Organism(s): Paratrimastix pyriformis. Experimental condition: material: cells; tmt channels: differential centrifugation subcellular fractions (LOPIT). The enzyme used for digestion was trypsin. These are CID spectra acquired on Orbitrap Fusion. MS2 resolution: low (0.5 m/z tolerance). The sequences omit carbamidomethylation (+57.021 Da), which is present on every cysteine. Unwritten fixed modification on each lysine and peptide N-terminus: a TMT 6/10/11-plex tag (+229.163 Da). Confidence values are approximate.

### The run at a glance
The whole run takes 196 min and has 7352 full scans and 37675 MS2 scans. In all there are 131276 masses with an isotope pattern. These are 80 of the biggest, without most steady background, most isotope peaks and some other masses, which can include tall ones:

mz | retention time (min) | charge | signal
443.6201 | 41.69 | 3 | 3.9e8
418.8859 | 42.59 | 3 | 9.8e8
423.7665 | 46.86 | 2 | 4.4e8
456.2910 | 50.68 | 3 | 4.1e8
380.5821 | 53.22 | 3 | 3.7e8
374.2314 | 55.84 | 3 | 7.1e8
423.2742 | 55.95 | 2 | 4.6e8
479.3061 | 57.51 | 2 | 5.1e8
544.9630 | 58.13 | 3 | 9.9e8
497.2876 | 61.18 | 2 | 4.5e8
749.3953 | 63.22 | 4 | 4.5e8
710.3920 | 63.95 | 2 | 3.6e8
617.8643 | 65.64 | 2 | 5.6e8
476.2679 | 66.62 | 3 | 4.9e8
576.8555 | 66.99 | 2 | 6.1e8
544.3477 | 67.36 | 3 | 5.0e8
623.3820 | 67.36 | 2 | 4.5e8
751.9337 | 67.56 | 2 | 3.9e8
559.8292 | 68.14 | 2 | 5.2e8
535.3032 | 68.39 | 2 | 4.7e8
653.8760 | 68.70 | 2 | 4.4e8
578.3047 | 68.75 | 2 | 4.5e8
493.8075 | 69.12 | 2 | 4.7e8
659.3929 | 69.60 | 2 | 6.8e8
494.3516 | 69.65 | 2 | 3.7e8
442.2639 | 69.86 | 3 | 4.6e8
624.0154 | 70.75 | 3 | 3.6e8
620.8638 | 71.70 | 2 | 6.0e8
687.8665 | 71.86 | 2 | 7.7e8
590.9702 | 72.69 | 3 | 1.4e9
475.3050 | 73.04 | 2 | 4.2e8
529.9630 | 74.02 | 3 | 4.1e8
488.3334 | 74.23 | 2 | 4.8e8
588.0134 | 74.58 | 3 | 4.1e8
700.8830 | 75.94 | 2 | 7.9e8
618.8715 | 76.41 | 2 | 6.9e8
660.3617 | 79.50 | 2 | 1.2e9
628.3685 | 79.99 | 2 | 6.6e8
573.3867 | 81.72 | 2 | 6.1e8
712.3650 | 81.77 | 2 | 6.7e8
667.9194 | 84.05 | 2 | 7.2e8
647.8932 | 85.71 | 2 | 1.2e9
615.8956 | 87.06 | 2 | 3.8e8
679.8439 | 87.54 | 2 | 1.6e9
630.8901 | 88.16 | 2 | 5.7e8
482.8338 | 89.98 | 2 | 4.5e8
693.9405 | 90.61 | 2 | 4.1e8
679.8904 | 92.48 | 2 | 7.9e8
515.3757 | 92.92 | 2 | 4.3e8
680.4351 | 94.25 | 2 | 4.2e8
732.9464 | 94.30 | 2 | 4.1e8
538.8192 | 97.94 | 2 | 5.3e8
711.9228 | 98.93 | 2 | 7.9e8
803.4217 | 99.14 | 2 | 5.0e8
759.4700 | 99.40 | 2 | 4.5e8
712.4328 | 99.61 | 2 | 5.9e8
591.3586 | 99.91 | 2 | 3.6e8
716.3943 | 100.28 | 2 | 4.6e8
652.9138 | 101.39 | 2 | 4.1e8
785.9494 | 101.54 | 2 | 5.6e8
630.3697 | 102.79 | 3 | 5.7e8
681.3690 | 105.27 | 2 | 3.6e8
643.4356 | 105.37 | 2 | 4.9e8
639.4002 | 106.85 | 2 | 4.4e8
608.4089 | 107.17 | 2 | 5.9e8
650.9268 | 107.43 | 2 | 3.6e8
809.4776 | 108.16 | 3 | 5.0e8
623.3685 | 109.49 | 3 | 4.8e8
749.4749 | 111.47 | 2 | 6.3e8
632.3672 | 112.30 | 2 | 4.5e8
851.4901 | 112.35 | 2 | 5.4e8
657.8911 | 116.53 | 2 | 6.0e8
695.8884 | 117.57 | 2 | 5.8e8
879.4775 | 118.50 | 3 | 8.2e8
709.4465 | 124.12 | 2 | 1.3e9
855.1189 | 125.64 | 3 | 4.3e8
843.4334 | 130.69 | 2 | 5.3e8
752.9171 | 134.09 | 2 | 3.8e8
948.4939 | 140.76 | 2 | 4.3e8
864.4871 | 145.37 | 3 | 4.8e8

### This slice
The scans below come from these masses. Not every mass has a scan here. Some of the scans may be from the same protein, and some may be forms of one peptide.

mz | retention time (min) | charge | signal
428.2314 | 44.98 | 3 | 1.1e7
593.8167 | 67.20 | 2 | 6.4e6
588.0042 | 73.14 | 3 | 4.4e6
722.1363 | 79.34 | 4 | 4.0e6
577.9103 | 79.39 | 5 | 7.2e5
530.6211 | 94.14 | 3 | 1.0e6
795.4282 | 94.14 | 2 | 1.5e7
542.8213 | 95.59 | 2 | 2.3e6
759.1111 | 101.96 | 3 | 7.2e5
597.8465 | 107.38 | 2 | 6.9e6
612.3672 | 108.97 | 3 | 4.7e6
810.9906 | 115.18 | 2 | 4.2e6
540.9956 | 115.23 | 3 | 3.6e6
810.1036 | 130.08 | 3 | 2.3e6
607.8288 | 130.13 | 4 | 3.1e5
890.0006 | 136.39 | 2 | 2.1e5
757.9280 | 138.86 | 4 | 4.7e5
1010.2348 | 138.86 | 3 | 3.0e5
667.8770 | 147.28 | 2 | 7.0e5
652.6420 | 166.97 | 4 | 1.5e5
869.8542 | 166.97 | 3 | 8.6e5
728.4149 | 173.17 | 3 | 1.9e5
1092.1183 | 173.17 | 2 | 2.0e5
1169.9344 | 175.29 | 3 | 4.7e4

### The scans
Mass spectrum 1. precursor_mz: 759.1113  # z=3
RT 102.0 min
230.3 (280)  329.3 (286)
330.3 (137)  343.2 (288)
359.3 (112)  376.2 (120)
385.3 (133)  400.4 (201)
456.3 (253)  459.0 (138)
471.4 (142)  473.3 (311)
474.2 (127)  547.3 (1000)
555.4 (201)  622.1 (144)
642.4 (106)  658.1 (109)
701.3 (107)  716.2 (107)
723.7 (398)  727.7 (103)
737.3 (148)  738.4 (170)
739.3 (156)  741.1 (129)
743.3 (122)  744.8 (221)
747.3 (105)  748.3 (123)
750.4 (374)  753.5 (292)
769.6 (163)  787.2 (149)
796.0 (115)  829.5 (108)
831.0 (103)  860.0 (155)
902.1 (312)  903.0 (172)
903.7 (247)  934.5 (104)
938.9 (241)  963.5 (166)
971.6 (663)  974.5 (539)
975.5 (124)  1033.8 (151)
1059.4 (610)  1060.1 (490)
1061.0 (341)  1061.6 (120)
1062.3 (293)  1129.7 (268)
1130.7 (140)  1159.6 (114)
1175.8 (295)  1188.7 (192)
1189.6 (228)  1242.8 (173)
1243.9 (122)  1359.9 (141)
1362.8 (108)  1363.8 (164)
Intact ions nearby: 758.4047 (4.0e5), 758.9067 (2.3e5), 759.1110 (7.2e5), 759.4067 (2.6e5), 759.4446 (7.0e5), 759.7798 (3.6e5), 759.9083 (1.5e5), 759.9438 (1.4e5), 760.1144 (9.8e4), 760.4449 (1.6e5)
Fragment matches: {"376.2": "y1 +K", "473.3": "y2 +P", "829.5": "y5 +LSR", "1129.7": "y8 +GNE", "1242.8": "y9 +I", "622.1": "y9++", "831.0": "y13++", "938.9": "y16++ +ASG", "974.5": "y17++ +A", "329.3": "b1 +V", "400.4": "b2 +A", "471.4": "b3 +A", "934.5": "b8", "1033.8": "b9 +V", "723.7": "b13++", "902.1": "b16++ +LSR", "456.3": "y2-NH3", "753.5": "p-H2O+++", "474.2": "y2 13C", "1130.7": "y8 13C", "1243.9": "y9 13C"}
Match: VAASGATFVIGNELSRPK (prob. 0.99)
Protein: Class I SAM-dependent methyltransferase (PAPYR_9097, A0ABQ8UBT9)

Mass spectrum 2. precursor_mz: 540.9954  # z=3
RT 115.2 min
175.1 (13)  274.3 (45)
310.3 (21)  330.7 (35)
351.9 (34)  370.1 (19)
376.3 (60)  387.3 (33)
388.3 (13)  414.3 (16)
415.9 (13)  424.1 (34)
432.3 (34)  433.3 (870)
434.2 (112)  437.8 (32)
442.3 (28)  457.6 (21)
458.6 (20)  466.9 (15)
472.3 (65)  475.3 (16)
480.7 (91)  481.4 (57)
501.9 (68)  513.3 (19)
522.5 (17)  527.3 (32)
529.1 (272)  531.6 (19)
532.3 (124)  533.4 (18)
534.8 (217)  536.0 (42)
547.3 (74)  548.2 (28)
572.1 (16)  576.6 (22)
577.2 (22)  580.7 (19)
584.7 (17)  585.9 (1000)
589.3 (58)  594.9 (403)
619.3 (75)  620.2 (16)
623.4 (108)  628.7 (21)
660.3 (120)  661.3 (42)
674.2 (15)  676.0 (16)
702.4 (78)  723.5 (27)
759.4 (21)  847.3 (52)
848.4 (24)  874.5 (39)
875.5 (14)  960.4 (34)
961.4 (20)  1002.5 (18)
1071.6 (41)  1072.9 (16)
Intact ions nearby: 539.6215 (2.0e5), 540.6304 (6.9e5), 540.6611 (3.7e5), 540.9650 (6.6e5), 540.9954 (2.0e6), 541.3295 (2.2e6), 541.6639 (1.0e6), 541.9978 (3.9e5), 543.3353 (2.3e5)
Fragment matches: {"376.3": "y1 +K", "433.3": "y2 +G", "532.3": "y3 +V", "619.3": "y4 +S", "310.3": "y4++", "442.3": "b2 +VI", "589.3": "b3 +F", "702.4": "b4 +L", "759.4": "b5 +G", "874.5": "b6 +D", "437.8": "b6++", "1002.5": "b7 +Q", "501.9": "b7++", "594.9": "b9++ +SV", "623.4": "b10++ +G", "1071.6": "b8-H2O", "585.9": "b9-H2O++", "534.8": "p-H2O+++", "434.2": "y2 13C", "533.4": "y3 13C", "620.2": "y4 13C", "875.5": "b6 13C"}
Match: VIFLGDQSVGK (prob. 0.99)
Protein: Ras-related protein Rab-7A (PAPYR_280, A0ABQ8UVA7)

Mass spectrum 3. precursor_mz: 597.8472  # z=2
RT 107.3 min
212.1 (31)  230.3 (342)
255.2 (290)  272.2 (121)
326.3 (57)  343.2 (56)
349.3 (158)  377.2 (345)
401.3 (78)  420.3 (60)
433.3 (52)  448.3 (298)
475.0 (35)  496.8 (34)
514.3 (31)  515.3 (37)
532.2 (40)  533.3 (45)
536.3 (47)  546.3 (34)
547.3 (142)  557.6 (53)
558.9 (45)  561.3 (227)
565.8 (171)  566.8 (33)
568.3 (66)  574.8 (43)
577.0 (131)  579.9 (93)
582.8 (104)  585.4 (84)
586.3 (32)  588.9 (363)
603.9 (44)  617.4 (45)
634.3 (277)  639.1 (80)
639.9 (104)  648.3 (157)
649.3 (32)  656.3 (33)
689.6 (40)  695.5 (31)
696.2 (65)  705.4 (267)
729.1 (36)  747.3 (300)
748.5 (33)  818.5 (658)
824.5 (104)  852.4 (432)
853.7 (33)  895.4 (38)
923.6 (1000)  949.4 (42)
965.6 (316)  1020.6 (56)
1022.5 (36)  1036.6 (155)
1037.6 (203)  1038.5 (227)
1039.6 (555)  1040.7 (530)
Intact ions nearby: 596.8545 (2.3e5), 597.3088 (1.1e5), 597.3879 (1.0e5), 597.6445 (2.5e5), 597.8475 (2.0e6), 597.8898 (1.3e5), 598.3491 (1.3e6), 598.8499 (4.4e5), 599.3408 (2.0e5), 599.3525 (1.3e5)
Fragment matches: {"272.2": "y2 +PR", "343.2": "y3 +A", "547.3": "y5 +GF", "634.3": "y6 +S", "747.3": "y7 +L", "818.5": "y8 +A", "377.2": "b1 +F", "448.3": "b2 +A", "561.3": "b3 +L", "648.3": "b4 +S", "705.4": "b5 +G", "852.4": "b6 +F", "923.6": "b7 +A", "1020.6": "b8 +P", "255.2": "y2-NH3", "326.3": "y3-NH3", "617.4": "y6-NH3", "349.3": "a1", "420.3": "a2", "533.3": "a3", "824.5": "a6", "588.9": "p-H2O++", "649.3": "b4 13C", "748.5": "y7 13C"}
Match: FALSGFAPR (prob. 0.99)
Protein: Leucine-rich repeat and WD repeat-containing protein 1 (PAPYR_3887, A0ABQ8UNY5)

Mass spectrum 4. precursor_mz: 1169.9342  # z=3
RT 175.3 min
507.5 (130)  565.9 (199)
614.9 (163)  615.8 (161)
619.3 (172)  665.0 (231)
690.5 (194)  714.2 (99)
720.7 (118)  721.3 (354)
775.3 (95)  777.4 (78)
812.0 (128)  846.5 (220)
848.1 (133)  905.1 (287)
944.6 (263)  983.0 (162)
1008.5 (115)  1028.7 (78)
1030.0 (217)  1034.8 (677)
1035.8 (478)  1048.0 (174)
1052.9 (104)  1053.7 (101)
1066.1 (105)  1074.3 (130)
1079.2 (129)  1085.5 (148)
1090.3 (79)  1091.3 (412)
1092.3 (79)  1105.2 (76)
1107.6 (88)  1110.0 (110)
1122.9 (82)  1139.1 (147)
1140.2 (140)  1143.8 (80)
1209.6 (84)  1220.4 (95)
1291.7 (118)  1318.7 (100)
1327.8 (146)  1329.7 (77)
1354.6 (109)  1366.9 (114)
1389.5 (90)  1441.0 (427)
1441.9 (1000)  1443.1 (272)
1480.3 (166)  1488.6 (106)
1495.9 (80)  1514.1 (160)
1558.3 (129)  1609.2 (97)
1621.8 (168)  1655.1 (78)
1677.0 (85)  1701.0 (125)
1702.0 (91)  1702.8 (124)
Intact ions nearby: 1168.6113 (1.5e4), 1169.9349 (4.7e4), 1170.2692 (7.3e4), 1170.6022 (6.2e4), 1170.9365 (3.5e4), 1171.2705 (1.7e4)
Fragment matches: {"690.5": "y6", "777.4": "y7 +S", "1621.8": "y16", "1034.8": "y19++ +PYW", "1091.3": "y20++ +L", "846.5": "b5", "1327.8": "b10", "1441.0": "b11 +L", "721.3": "b11++", "1701.0": "b13 +PY", "619.3": "y5 or b3", "1702.0": "b13 13C"}
Match: EFLINPADVVLPYWPSASSTQDASAETLTR (prob. 0.90)
Protein: Mitogen-activated protein kinase (PAPYR_5954, A0ABQ8UGA1)

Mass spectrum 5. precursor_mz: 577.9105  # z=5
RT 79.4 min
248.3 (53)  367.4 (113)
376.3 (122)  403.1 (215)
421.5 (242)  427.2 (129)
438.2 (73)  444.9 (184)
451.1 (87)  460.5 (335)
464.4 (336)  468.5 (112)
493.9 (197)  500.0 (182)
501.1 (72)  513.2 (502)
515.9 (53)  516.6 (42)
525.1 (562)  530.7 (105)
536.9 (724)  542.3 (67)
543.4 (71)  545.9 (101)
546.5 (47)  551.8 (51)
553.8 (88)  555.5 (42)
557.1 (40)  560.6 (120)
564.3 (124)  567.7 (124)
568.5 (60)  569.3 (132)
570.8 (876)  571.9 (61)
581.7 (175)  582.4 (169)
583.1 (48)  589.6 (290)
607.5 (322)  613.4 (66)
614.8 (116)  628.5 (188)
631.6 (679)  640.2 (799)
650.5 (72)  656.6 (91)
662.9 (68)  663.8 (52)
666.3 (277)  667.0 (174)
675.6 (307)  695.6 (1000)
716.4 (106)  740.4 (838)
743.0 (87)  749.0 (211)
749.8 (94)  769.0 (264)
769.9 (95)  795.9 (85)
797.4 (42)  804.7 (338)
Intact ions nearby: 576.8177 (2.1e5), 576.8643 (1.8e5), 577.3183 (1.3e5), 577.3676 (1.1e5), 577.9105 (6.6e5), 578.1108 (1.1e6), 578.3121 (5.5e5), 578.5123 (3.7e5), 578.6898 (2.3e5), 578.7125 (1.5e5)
Fragment matches: {"376.3": "y1 +K", "367.4": "y2++ +K", "460.5": "y4++ +DA", "525.1": "y5++ +E", "675.6": "y8++ +ATE", "749.0": "y9++ +F", "581.7": "b9++", "631.6": "b10++ +V", "695.6": "b11++ +Q", "769.0": "b12++ +F", "804.7": "y3 or b13++"}
Match: EGRPSGDAYVQFATEEDAKK (prob. 0.99)
Protein: Epithelial splicing regulatory protein 2 (PAPYR_3049, A0ABQ8UNQ8)

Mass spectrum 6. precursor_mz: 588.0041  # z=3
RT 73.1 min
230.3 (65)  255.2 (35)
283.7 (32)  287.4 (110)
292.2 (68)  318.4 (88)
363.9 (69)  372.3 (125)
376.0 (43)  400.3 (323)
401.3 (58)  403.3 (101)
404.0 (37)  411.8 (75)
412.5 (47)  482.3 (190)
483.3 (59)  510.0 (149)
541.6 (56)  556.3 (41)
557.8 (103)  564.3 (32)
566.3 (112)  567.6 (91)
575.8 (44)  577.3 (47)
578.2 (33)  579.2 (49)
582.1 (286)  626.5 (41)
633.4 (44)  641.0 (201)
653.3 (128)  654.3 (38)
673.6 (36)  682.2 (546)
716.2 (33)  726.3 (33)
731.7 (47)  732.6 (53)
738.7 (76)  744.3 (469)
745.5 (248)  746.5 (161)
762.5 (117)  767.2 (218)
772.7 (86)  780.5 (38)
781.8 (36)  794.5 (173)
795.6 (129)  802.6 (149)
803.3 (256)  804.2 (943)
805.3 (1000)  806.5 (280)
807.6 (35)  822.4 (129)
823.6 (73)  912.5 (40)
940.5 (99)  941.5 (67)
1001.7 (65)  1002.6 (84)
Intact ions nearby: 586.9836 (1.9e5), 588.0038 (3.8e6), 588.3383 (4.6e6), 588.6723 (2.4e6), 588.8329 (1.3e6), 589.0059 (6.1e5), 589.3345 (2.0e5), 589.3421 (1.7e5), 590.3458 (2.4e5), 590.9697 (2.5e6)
Fragment matches: {"482.3": "y4", "822.4": "y7 +PSR", "411.8": "y7++", "510.0": "y9++ +PV", "633.4": "y11++ +SC", "682.2": "y12++ +P", "400.3": "b2 +GL", "744.3": "b5 +PSC", "940.5": "b7 +PV", "641.0": "b10++ +PSR", "794.5": "b13++ +PLP", "255.2": "y2-NH3", "566.3": "b4-H2O", "726.3": "b5-H2O", "372.3": "a2", "556.3": "a4", "582.1": "p-H2O+++", "401.3": "b2 13C", "483.3": "y4 13C", "823.6": "y7 13C", "941.5": "b7 13C"}
Match: GLPSCPVPSRPLPR (prob. 0.99)
Protein: Leucine-rich repeat and WD repeat-containing protein 1 (PAPYR_3887, A0ABQ8UNY5)

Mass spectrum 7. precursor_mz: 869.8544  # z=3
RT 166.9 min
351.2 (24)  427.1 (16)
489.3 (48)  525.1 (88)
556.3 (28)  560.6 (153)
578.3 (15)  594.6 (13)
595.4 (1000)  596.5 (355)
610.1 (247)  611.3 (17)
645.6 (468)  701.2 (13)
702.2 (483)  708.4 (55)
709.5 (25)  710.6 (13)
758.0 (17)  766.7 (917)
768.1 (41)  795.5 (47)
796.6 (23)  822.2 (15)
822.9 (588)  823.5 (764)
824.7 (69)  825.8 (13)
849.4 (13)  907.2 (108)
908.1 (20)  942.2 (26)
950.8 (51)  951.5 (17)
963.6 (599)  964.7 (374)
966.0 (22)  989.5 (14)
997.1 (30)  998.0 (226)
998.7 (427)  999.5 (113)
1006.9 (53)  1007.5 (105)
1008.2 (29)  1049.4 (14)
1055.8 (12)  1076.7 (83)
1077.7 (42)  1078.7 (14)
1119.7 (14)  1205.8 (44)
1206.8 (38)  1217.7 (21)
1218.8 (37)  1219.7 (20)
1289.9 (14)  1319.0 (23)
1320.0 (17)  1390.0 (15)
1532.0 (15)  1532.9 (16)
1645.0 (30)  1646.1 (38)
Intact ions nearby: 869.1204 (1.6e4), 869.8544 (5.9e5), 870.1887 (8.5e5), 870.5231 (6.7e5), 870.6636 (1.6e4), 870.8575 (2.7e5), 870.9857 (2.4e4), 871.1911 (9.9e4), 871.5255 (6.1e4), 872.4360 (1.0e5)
Fragment matches: {"595.4": "y5", "708.4": "y6 +L", "795.5": "y7 +S", "963.6": "y9 +PA", "1076.7": "y10 +L", "1205.8": "y11 +E", "556.3": "b4", "489.3": "b9++", "525.1": "b10++ +A", "1119.7": "b11 +A", "560.6": "b11++", "1218.8": "b12 +V", "610.1": "b12++", "645.6": "b13++ +A", "702.2": "b14++ +L", "1532.0": "b15 +E", "766.7": "b15++", "1645.0": "b16 +L", "822.9": "b16++", "907.2": "b18++ +PA", "950.8": "b19++ +S", "1007.5": "b20++ +L", "998.0": "b20-H2O++", "596.5": "y5 13C", "709.5": "y6 13C", "796.6": "y7 13C", "964.7": "y9 13C", "1077.7": "y10 13C", "1206.8": "y11 13C", "1219.7": "b12 13C", "1532.9": "b15 13C"}
Match: GPATPPVAGAAVALELPASLPPLLR (prob. 0.90)
Protein: Leucine-rich repeat and WD repeat-containing protein 1 (PAPYR_3887, A0ABQ8UNY5)

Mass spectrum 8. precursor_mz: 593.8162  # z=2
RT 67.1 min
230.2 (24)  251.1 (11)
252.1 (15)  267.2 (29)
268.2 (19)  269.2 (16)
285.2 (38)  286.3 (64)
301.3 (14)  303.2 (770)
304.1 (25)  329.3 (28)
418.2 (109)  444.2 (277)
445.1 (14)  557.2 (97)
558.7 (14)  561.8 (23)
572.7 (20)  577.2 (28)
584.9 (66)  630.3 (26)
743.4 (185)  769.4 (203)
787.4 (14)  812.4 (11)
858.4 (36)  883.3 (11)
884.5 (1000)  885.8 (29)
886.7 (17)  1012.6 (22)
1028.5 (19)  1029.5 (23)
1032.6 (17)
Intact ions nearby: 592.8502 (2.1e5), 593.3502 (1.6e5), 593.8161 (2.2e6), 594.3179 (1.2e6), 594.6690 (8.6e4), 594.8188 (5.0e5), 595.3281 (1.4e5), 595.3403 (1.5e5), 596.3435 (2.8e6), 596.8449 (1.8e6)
Fragment matches: {"303.2": "y2 +QR", "418.2": "y3 +D", "267.2": "y4++ +D", "630.3": "y5 +P", "743.4": "y6 +L", "858.4": "y7 +D", "329.3": "b1 +V", "444.2": "b2 +D", "557.2": "b3 +L", "769.4": "b5 +PD", "884.5": "b6 +D", "1012.6": "b7 +Q", "285.2": "y2-H2O", "286.3": "y2-NH3", "584.9": "p-H2O++", "445.1": "b2 13C"}
Match: VDLPDDQR (prob. 0.99)
Protein: Ras-related protein Rab-7A (PAPYR_280, A0ABQ8UVA7)

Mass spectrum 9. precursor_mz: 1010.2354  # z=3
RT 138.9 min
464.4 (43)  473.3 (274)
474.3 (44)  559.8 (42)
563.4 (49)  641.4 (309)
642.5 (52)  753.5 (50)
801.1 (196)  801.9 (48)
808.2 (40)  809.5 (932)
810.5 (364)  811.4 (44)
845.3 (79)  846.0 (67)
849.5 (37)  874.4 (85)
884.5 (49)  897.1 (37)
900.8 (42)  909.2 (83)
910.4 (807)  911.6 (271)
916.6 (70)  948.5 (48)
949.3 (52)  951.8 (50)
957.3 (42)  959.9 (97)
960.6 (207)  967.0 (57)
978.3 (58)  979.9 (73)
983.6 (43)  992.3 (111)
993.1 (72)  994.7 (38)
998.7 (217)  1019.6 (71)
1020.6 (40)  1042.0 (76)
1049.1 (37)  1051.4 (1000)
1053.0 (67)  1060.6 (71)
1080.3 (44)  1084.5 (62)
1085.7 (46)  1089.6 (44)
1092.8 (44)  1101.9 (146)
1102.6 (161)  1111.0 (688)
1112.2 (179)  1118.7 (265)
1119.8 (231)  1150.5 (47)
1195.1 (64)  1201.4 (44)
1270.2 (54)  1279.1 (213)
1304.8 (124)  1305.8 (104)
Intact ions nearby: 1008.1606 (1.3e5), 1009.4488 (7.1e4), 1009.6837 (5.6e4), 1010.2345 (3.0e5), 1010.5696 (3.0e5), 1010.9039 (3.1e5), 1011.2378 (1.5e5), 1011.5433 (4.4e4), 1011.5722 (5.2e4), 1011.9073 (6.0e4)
Fragment matches: {"473.3": "y2 +PK", "641.4": "y4 +PA", "809.5": "y6 +PA", "910.4": "y7 +T", "464.4": "b2 +YA", "563.4": "b3 +V", "849.5": "b6 +ASQ", "948.5": "b7 +V", "1019.6": "b8 +A", "1118.7": "b9 +V", "1304.8": "b10 +W", "874.4": "b16++", "959.9": "b18++ +AT", "1111.0": "b21++ +TVT", "1279.1": "b25++", "801.1": "b14-H2O++", "1051.4": "b20-H2O++", "474.3": "y2 13C", "642.5": "y4 13C", "810.5": "y6 13C", "911.6": "y7 13C", "1020.6": "b8 13C", "1119.8": "b9 13C", "1305.8": "b10 13C"}
Match: YAVASQVAVWGGSLAGATTVTPAPAPK (prob. 0.90)
Protein: Leucine-rich repeat and WD repeat-containing protein 1 (PAPYR_3887, A0ABQ8UNY5)

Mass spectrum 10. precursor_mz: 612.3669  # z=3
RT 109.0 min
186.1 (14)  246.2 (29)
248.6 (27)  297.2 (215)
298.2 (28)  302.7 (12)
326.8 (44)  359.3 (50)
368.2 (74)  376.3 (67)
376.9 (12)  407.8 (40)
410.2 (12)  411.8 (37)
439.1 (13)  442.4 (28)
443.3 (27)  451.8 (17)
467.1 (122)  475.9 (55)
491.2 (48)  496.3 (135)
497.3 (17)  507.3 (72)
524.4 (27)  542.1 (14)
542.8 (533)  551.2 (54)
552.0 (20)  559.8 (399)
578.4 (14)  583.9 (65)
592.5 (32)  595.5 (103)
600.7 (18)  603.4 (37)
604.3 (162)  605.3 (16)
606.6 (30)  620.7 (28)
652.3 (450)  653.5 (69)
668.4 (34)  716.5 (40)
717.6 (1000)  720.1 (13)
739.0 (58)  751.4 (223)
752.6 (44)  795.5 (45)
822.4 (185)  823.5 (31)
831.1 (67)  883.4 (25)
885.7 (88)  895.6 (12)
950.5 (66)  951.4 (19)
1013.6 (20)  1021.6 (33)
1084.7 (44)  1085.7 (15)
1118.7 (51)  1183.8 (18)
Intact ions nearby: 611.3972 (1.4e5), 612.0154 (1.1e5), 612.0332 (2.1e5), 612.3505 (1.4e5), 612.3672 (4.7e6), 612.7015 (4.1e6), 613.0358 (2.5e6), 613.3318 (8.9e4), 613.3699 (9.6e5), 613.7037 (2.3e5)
Fragment matches: {"246.2": "y2 +AR", "359.3": "y3 +I", "496.3": "y4 +H", "248.6": "y4++", "595.5": "y5 +V", "652.3": "y6 +G", "326.8": "y6++", "751.4": "y7 +V", "376.3": "y7++", "822.4": "y8 +A", "411.8": "y8++", "950.5": "y9 +Q", "475.9": "y9++", "1021.6": "y10 +A", "1118.7": "y11 +P", "559.8": "y11++", "491.2": "b2 +NF", "604.3": "b3 +L", "717.6": "b4 +L", "885.7": "b6 +PA", "1013.6": "b7 +Q", "507.3": "b7++", "1084.7": "b8 +A", "542.8": "b8++", "1183.8": "b9 +V", "592.5": "b9++", "739.0": "b12++ +GVH", "795.5": "b13++ +I", "831.1": "b14++ +A", "467.1": "y9-H2O++ or y9-NH3++", "606.6": "p-H2O+++", "497.3": "y4 13C", "605.3": "b3 13C", "653.5": "y6 13C", "752.6": "y7 13C", "823.5": "y8 13C", "951.4": "y9 13C", "1085.7": "b8 13C"}
Match: NFLLPAQAVGVHIAR (prob. 0.99)
Protein: Epithelial splicing regulatory protein 2 (PAPYR_3049, A0ABQ8UNQ8)

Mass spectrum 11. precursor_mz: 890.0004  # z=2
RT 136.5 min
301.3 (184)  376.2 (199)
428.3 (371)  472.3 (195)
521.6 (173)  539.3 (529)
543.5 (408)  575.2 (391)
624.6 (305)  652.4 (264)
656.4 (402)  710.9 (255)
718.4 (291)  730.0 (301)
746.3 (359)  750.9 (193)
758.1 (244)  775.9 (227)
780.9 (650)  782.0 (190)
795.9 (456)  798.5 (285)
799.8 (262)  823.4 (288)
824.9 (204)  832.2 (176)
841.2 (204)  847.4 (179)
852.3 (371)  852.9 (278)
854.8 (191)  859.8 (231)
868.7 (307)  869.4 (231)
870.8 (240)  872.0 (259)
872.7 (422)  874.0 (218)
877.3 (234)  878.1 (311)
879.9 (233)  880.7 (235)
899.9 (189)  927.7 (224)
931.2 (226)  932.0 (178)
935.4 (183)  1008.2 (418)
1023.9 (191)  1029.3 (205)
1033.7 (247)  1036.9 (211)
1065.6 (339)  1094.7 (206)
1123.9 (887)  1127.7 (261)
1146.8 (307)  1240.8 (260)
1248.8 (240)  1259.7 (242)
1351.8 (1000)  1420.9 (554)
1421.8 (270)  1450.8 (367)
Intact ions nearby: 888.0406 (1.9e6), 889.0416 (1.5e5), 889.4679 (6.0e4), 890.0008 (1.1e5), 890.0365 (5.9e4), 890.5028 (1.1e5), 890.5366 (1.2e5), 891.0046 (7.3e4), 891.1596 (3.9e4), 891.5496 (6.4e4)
Fragment matches: {"746.3": "y6", "1123.9": "y9 +TIY", "1351.8": "y11 +PM", "1450.8": "y12 +V", "428.3": "b2 +VV", "656.4": "b4 +PM", "870.8": "b6 +TI", "1033.7": "b7 +Y", "301.3": "a1"}
Match: VVPMTIYTVEELR (prob. 0.55); else none of these (prob. 0.45)
Protein: Class I SAM-dependent methyltransferase (PAPYR_9097, A0ABQ8UBT9), if the peptide is right

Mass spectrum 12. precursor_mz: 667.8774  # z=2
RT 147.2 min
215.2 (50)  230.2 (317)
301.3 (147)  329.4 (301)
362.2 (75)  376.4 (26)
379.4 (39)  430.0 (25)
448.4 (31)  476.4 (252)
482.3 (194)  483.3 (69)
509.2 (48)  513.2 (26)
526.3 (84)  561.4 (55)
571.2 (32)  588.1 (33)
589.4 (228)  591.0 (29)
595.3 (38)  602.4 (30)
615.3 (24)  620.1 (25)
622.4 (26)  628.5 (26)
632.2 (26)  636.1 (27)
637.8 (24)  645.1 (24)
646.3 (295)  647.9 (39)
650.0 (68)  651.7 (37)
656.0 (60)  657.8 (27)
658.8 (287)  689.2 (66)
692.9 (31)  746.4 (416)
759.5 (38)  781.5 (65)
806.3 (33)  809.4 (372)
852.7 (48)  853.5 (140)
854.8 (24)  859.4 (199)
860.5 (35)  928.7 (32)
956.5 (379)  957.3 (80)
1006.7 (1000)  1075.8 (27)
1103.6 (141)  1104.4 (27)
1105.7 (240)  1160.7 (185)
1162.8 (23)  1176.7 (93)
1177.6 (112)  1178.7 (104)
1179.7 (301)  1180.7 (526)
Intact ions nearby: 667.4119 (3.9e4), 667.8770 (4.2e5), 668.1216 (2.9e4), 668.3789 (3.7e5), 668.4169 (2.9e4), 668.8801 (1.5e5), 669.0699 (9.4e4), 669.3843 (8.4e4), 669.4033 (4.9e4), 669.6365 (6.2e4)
Fragment matches: {"526.3": "y4", "689.2": "y5 +Y", "746.4": "y6 +G", "859.4": "y7 +L", "1006.7": "y8 +F", "329.4": "b1 +V", "476.4": "b2 +F", "589.4": "b3 +L", "646.3": "b4 +G", "809.4": "b5 +Y", "956.5": "b6 +F", "1103.6": "b7 +F", "1160.7": "b8 +G", "362.2": "y3-NH3", "509.2": "y4-NH3", "628.5": "b4-H2O", "301.3": "a1", "448.4": "a2", "561.4": "a3", "658.8": "p-H2O++", "860.5": "y7 13C"}
Match: VFLGYFFGR (prob. 0.99)
Protein: Nucleolar MIF4G domain-containing protein 1 (PAPYR_12533, A0ABQ8U1R6)

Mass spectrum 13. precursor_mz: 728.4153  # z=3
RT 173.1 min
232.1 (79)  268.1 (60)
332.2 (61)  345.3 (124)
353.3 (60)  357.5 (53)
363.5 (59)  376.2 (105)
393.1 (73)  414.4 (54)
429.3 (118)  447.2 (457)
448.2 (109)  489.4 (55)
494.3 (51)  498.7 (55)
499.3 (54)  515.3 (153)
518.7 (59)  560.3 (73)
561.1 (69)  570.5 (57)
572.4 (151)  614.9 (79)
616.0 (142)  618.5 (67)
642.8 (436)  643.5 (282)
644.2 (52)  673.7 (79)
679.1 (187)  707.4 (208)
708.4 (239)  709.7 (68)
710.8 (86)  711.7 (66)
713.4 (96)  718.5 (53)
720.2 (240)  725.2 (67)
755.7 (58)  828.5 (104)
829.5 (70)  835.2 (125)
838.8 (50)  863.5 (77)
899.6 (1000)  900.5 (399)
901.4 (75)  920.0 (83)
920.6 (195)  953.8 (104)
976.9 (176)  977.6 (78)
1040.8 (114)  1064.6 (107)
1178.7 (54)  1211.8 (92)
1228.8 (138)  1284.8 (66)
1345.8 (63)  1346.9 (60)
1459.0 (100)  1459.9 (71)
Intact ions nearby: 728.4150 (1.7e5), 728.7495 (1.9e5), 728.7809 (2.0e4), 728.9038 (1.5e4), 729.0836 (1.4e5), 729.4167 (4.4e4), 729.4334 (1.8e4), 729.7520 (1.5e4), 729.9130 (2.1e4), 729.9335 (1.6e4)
Fragment matches: {"232.1": "y2 +GR", "345.3": "y3 +L", "515.3": "y5 +GL", "363.5": "y7++ +PL", "838.8": "y8 +I", "953.8": "y9 +D", "1040.8": "y10 +S", "1284.8": "y12 +PF", "642.8": "y12++", "414.4": "b2 +AL", "713.4": "b5 +EGL", "828.5": "b6 +D", "899.6": "b7 +A", "616.0": "b10++ +PFS", "1345.8": "b11 +D", "673.7": "b11++", "1459.0": "b12 +I", "835.2": "b14++ +PL", "863.5": "b15++ +G", "920.0": "b16++ +L", "976.9": "b17++ +L", "707.4": "y7-H2O", "708.4": "y7-NH3", "572.4": "b9++ or a4", "829.5": "b6 13C", "900.5": "b7 13C", "1346.9": "b11 13C", "1459.9": "b12 13C"}
Match: ALEGLDAPFSDIPLGLLGR (prob. 0.99)
Protein: Leucine-rich repeat and WD repeat-containing protein 1 (PAPYR_3887, A0ABQ8UNY5)

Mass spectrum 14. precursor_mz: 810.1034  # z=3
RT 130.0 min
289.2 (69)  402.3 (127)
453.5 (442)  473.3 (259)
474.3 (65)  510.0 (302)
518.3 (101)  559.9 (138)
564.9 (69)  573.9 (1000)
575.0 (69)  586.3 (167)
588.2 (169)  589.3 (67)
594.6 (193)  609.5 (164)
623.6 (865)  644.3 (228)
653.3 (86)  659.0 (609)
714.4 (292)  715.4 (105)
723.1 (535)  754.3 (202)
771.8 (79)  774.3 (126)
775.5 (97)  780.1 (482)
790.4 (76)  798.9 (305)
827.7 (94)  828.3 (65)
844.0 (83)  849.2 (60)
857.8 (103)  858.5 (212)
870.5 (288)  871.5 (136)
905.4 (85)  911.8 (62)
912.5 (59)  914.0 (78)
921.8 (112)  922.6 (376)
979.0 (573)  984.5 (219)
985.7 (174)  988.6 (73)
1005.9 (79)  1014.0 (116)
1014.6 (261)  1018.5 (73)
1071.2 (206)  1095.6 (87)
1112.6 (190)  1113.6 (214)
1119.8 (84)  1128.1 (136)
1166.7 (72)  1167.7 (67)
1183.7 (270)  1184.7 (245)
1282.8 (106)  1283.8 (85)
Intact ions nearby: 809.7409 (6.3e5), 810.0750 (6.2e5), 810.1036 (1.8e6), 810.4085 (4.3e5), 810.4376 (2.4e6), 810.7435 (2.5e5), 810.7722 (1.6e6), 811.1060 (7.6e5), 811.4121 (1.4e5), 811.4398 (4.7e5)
Fragment matches: {"289.2": "y2 +NR", "402.3": "y3 +L", "473.3": "y4 +A", "586.3": "y5 +I", "714.4": "y6 +Q", "870.5": "y8 +GV", "984.5": "y9 +N", "1112.6": "y10 +Q", "1183.7": "y11 +A", "1282.8": "y12 +V", "653.3": "b3 +EFF", "790.4": "b4 +H", "905.4": "b5 +D", "453.5": "b5++", "1018.5": "b6 +L", "510.0": "b6++", "573.9": "b7++ +Q", "623.6": "b8++ +V", "659.0": "b9++ +A", "723.1": "b10++ +Q", "780.1": "b11++ +N", "921.8": "b14++ +GVQ", "979.0": "b15++ +I", "1014.0": "b16++ +A", "1128.1": "b18++ +LN", "1095.6": "y10-NH3", "1166.7": "y11-NH3", "474.3": "y4 13C", "715.4": "y6 13C", "871.5": "y8 13C", "985.7": "y9 13C", "1167.7": "y11-NH3 13C", "1184.7": "y11 13C", "1283.8": "y12 13C"}
Match: EFFHDLQVAQNGVQIALNR (prob. 0.99)
Protein: Epithelial splicing regulatory protein 2 (PAPYR_3049, A0ABQ8UNQ8)

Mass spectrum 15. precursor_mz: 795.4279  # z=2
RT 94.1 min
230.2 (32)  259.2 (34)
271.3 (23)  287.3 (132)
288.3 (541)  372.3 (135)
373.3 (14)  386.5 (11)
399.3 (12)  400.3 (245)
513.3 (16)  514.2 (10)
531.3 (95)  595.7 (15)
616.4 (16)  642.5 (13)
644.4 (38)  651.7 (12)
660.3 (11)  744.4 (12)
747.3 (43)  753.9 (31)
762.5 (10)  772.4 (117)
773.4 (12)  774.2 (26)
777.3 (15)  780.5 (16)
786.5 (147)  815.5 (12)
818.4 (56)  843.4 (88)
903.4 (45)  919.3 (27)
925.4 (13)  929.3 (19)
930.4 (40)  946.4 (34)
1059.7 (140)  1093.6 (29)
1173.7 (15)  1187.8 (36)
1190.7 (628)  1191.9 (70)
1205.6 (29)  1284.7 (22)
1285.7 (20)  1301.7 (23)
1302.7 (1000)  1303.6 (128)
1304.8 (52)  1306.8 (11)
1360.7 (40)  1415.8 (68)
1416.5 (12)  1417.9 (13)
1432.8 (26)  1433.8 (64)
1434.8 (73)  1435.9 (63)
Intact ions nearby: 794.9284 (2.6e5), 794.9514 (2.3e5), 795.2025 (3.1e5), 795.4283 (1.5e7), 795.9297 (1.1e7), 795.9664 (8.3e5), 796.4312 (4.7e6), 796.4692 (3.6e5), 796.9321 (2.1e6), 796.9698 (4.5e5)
Fragment matches: {"288.3": "y2 +IR", "531.3": "y4 +QD", "747.3": "y6 +SE", "818.4": "y7 +A", "946.4": "y8 +Q", "1093.6": "y9 +F", "1190.7": "y10 +P", "287.3": "b1 +G", "400.3": "b2 +L", "644.4": "b4 +PF", "772.4": "b5 +Q", "843.4": "b6 +A", "930.4": "b7 +S", "1059.7": "b8 +E", "1187.8": "b9 +Q", "1302.7": "b10 +D", "1415.8": "b11 +I", "271.3": "y2-NH3", "1284.7": "b10-H2O", "259.2": "a1", "372.3": "a2", "786.5": "p-H2O++", "773.4": "b5 13C"}
Match: GLPFQASEQDIR (prob. 0.99)
Protein: Epithelial splicing regulatory protein 2 (PAPYR_3049, A0ABQ8UNQ8)

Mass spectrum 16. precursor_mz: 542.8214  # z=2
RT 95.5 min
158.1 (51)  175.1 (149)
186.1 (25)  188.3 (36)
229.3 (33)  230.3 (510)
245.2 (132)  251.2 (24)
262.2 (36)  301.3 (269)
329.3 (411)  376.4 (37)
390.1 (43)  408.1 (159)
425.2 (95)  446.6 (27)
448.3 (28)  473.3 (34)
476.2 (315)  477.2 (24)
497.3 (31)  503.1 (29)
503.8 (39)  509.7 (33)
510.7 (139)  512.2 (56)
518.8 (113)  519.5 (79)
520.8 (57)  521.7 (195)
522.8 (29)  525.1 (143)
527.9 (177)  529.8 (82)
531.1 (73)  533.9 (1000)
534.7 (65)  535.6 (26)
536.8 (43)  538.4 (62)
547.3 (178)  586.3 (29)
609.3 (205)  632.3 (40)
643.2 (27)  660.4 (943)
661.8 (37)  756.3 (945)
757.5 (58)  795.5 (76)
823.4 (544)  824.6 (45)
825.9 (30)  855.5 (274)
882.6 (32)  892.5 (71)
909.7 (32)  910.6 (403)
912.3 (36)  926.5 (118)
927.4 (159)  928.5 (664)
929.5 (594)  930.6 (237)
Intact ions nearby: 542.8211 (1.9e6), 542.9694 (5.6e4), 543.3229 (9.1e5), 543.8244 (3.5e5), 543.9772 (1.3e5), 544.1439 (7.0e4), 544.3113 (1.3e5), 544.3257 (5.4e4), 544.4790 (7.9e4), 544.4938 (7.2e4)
Fragment matches: {"175.1": "y1 +R", "262.2": "y2 +S", "425.2": "y3 +Y", "609.3": "y5 +AL", "756.3": "y6 +F", "329.3": "b1 +V", "476.2": "b2 +F", "547.3": "b3 +A", "660.4": "b4 +L", "823.4": "b5 +Y", "910.6": "b6 +S", "158.1": "y1-NH3", "408.1": "y3-NH3", "892.5": "b6-H2O", "301.3": "a1", "448.3": "a2", "795.5": "a5", "533.9": "p-H2O++", "477.2": "b2 13C", "824.6": "b5 13C"}
Match: VFALYSR (prob. 0.99)
Protein: Pre-mRNA-processing factor 39 (PAPYR_997, A0ABQ8UTA6)

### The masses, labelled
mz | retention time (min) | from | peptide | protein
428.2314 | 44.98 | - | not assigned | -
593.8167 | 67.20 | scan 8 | VDLPDDQR | Ras-related protein Rab-7A (A0ABQ8UVA7)
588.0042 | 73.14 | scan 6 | GLPSCPVPSRPLPR | Leucine-rich repeat and WD repeat-containing protein 1 (A0ABQ8UNY5)
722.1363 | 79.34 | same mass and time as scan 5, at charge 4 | EGRPSGDAYVQFATEEDAKK | Epithelial splicing regulatory protein 2 (A0ABQ8UNQ8)
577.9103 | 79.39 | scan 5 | EGRPSGDAYVQFATEEDAKK | Epithelial splicing regulatory protein 2 (A0ABQ8UNQ8)
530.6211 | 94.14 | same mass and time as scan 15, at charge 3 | GLPFQASEQDIR | Epithelial splicing regulatory protein 2 (A0ABQ8UNQ8)
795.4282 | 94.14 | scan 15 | GLPFQASEQDIR | Epithelial splicing regulatory protein 2 (A0ABQ8UNQ8)
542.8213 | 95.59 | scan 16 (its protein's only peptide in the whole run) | VFALYSR | Pre-mRNA-processing factor 39 (A0ABQ8UTA6) (rests on one peptide)
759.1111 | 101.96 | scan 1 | VAASGATFVIGNELSRPK | Class I SAM-dependent methyltransferase (A0ABQ8UBT9)
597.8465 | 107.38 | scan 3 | FALSGFAPR | Leucine-rich repeat and WD repeat-containing protein 1 (A0ABQ8UNY5)
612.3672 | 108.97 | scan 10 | NFLLPAQAVGVHIAR | Epithelial splicing regulatory protein 2 (A0ABQ8UNQ8)
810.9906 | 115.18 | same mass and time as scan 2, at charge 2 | VIFLGDQSVGK | Ras-related protein Rab-7A (A0ABQ8UVA7)
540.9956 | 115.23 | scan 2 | VIFLGDQSVGK | Ras-related protein Rab-7A (A0ABQ8UVA7)
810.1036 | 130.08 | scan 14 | EFFHDLQVAQNGVQIALNR | Epithelial splicing regulatory protein 2 (A0ABQ8UNQ8)
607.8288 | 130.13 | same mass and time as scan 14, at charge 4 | EFFHDLQVAQNGVQIALNR | Epithelial splicing regulatory protein 2 (A0ABQ8UNQ8)
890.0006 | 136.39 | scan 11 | VVPMTIYTVEELR (uncertain) | Class I SAM-dependent methyltransferase (A0ABQ8UBT9), if the peptide is right
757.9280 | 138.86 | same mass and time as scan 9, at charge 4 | YAVASQVAVWGGSLAGATTVTPAPAPK | Leucine-rich repeat and WD repeat-containing protein 1 (A0ABQ8UNY5)
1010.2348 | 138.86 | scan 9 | YAVASQVAVWGGSLAGATTVTPAPAPK | Leucine-rich repeat and WD repeat-containing protein 1 (A0ABQ8UNY5)
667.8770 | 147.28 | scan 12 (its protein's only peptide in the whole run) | VFLGYFFGR | Nucleolar MIF4G domain-containing protein 1 (A0ABQ8U1R6) (rests on one peptide)
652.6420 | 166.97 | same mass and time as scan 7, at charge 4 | GPATPPVAGAAVALELPASLPPLLR | Leucine-rich repeat and WD repeat-containing protein 1 (A0ABQ8UNY5)
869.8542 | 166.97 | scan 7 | GPATPPVAGAAVALELPASLPPLLR | Leucine-rich repeat and WD repeat-containing protein 1 (A0ABQ8UNY5)
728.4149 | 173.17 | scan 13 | ALEGLDAPFSDIPLGLLGR | Leucine-rich repeat and WD repeat-containing protein 1 (A0ABQ8UNY5)
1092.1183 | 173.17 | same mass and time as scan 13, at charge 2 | ALEGLDAPFSDIPLGLLGR | Leucine-rich repeat and WD repeat-containing protein 1 (A0ABQ8UNY5)
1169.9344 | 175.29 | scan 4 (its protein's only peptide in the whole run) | EFLINPADVVLPYWPSASSTQDASAETLTR | Mitogen-activated protein kinase (A0ABQ8UGA1) (rests on one peptide)

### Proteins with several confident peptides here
- Scans 2 and 8: 2 peptides of Ras-related protein Rab-7A (PAPYR_280, A0ABQ8UVA7). These scans cover residues 56-66 and 172-179 of its 247 residues.
- Scans 3, 6, 7, 9 and 13: 5 peptides of Leucine-rich repeat and WD repeat-containing protein 1 (PAPYR_3887, A0ABQ8UNY5). These scans cover residues 215-241, 561-574, 670-688, 778-802 and 871-879 of its 1120 residues.
- Scans 5, 10, 14 and 15: 4 peptides of Epithelial splicing regulatory protein 2 (PAPYR_3049, A0ABQ8UNQ8). These scans cover residues 281-331 and 395-409 of its 754 residues.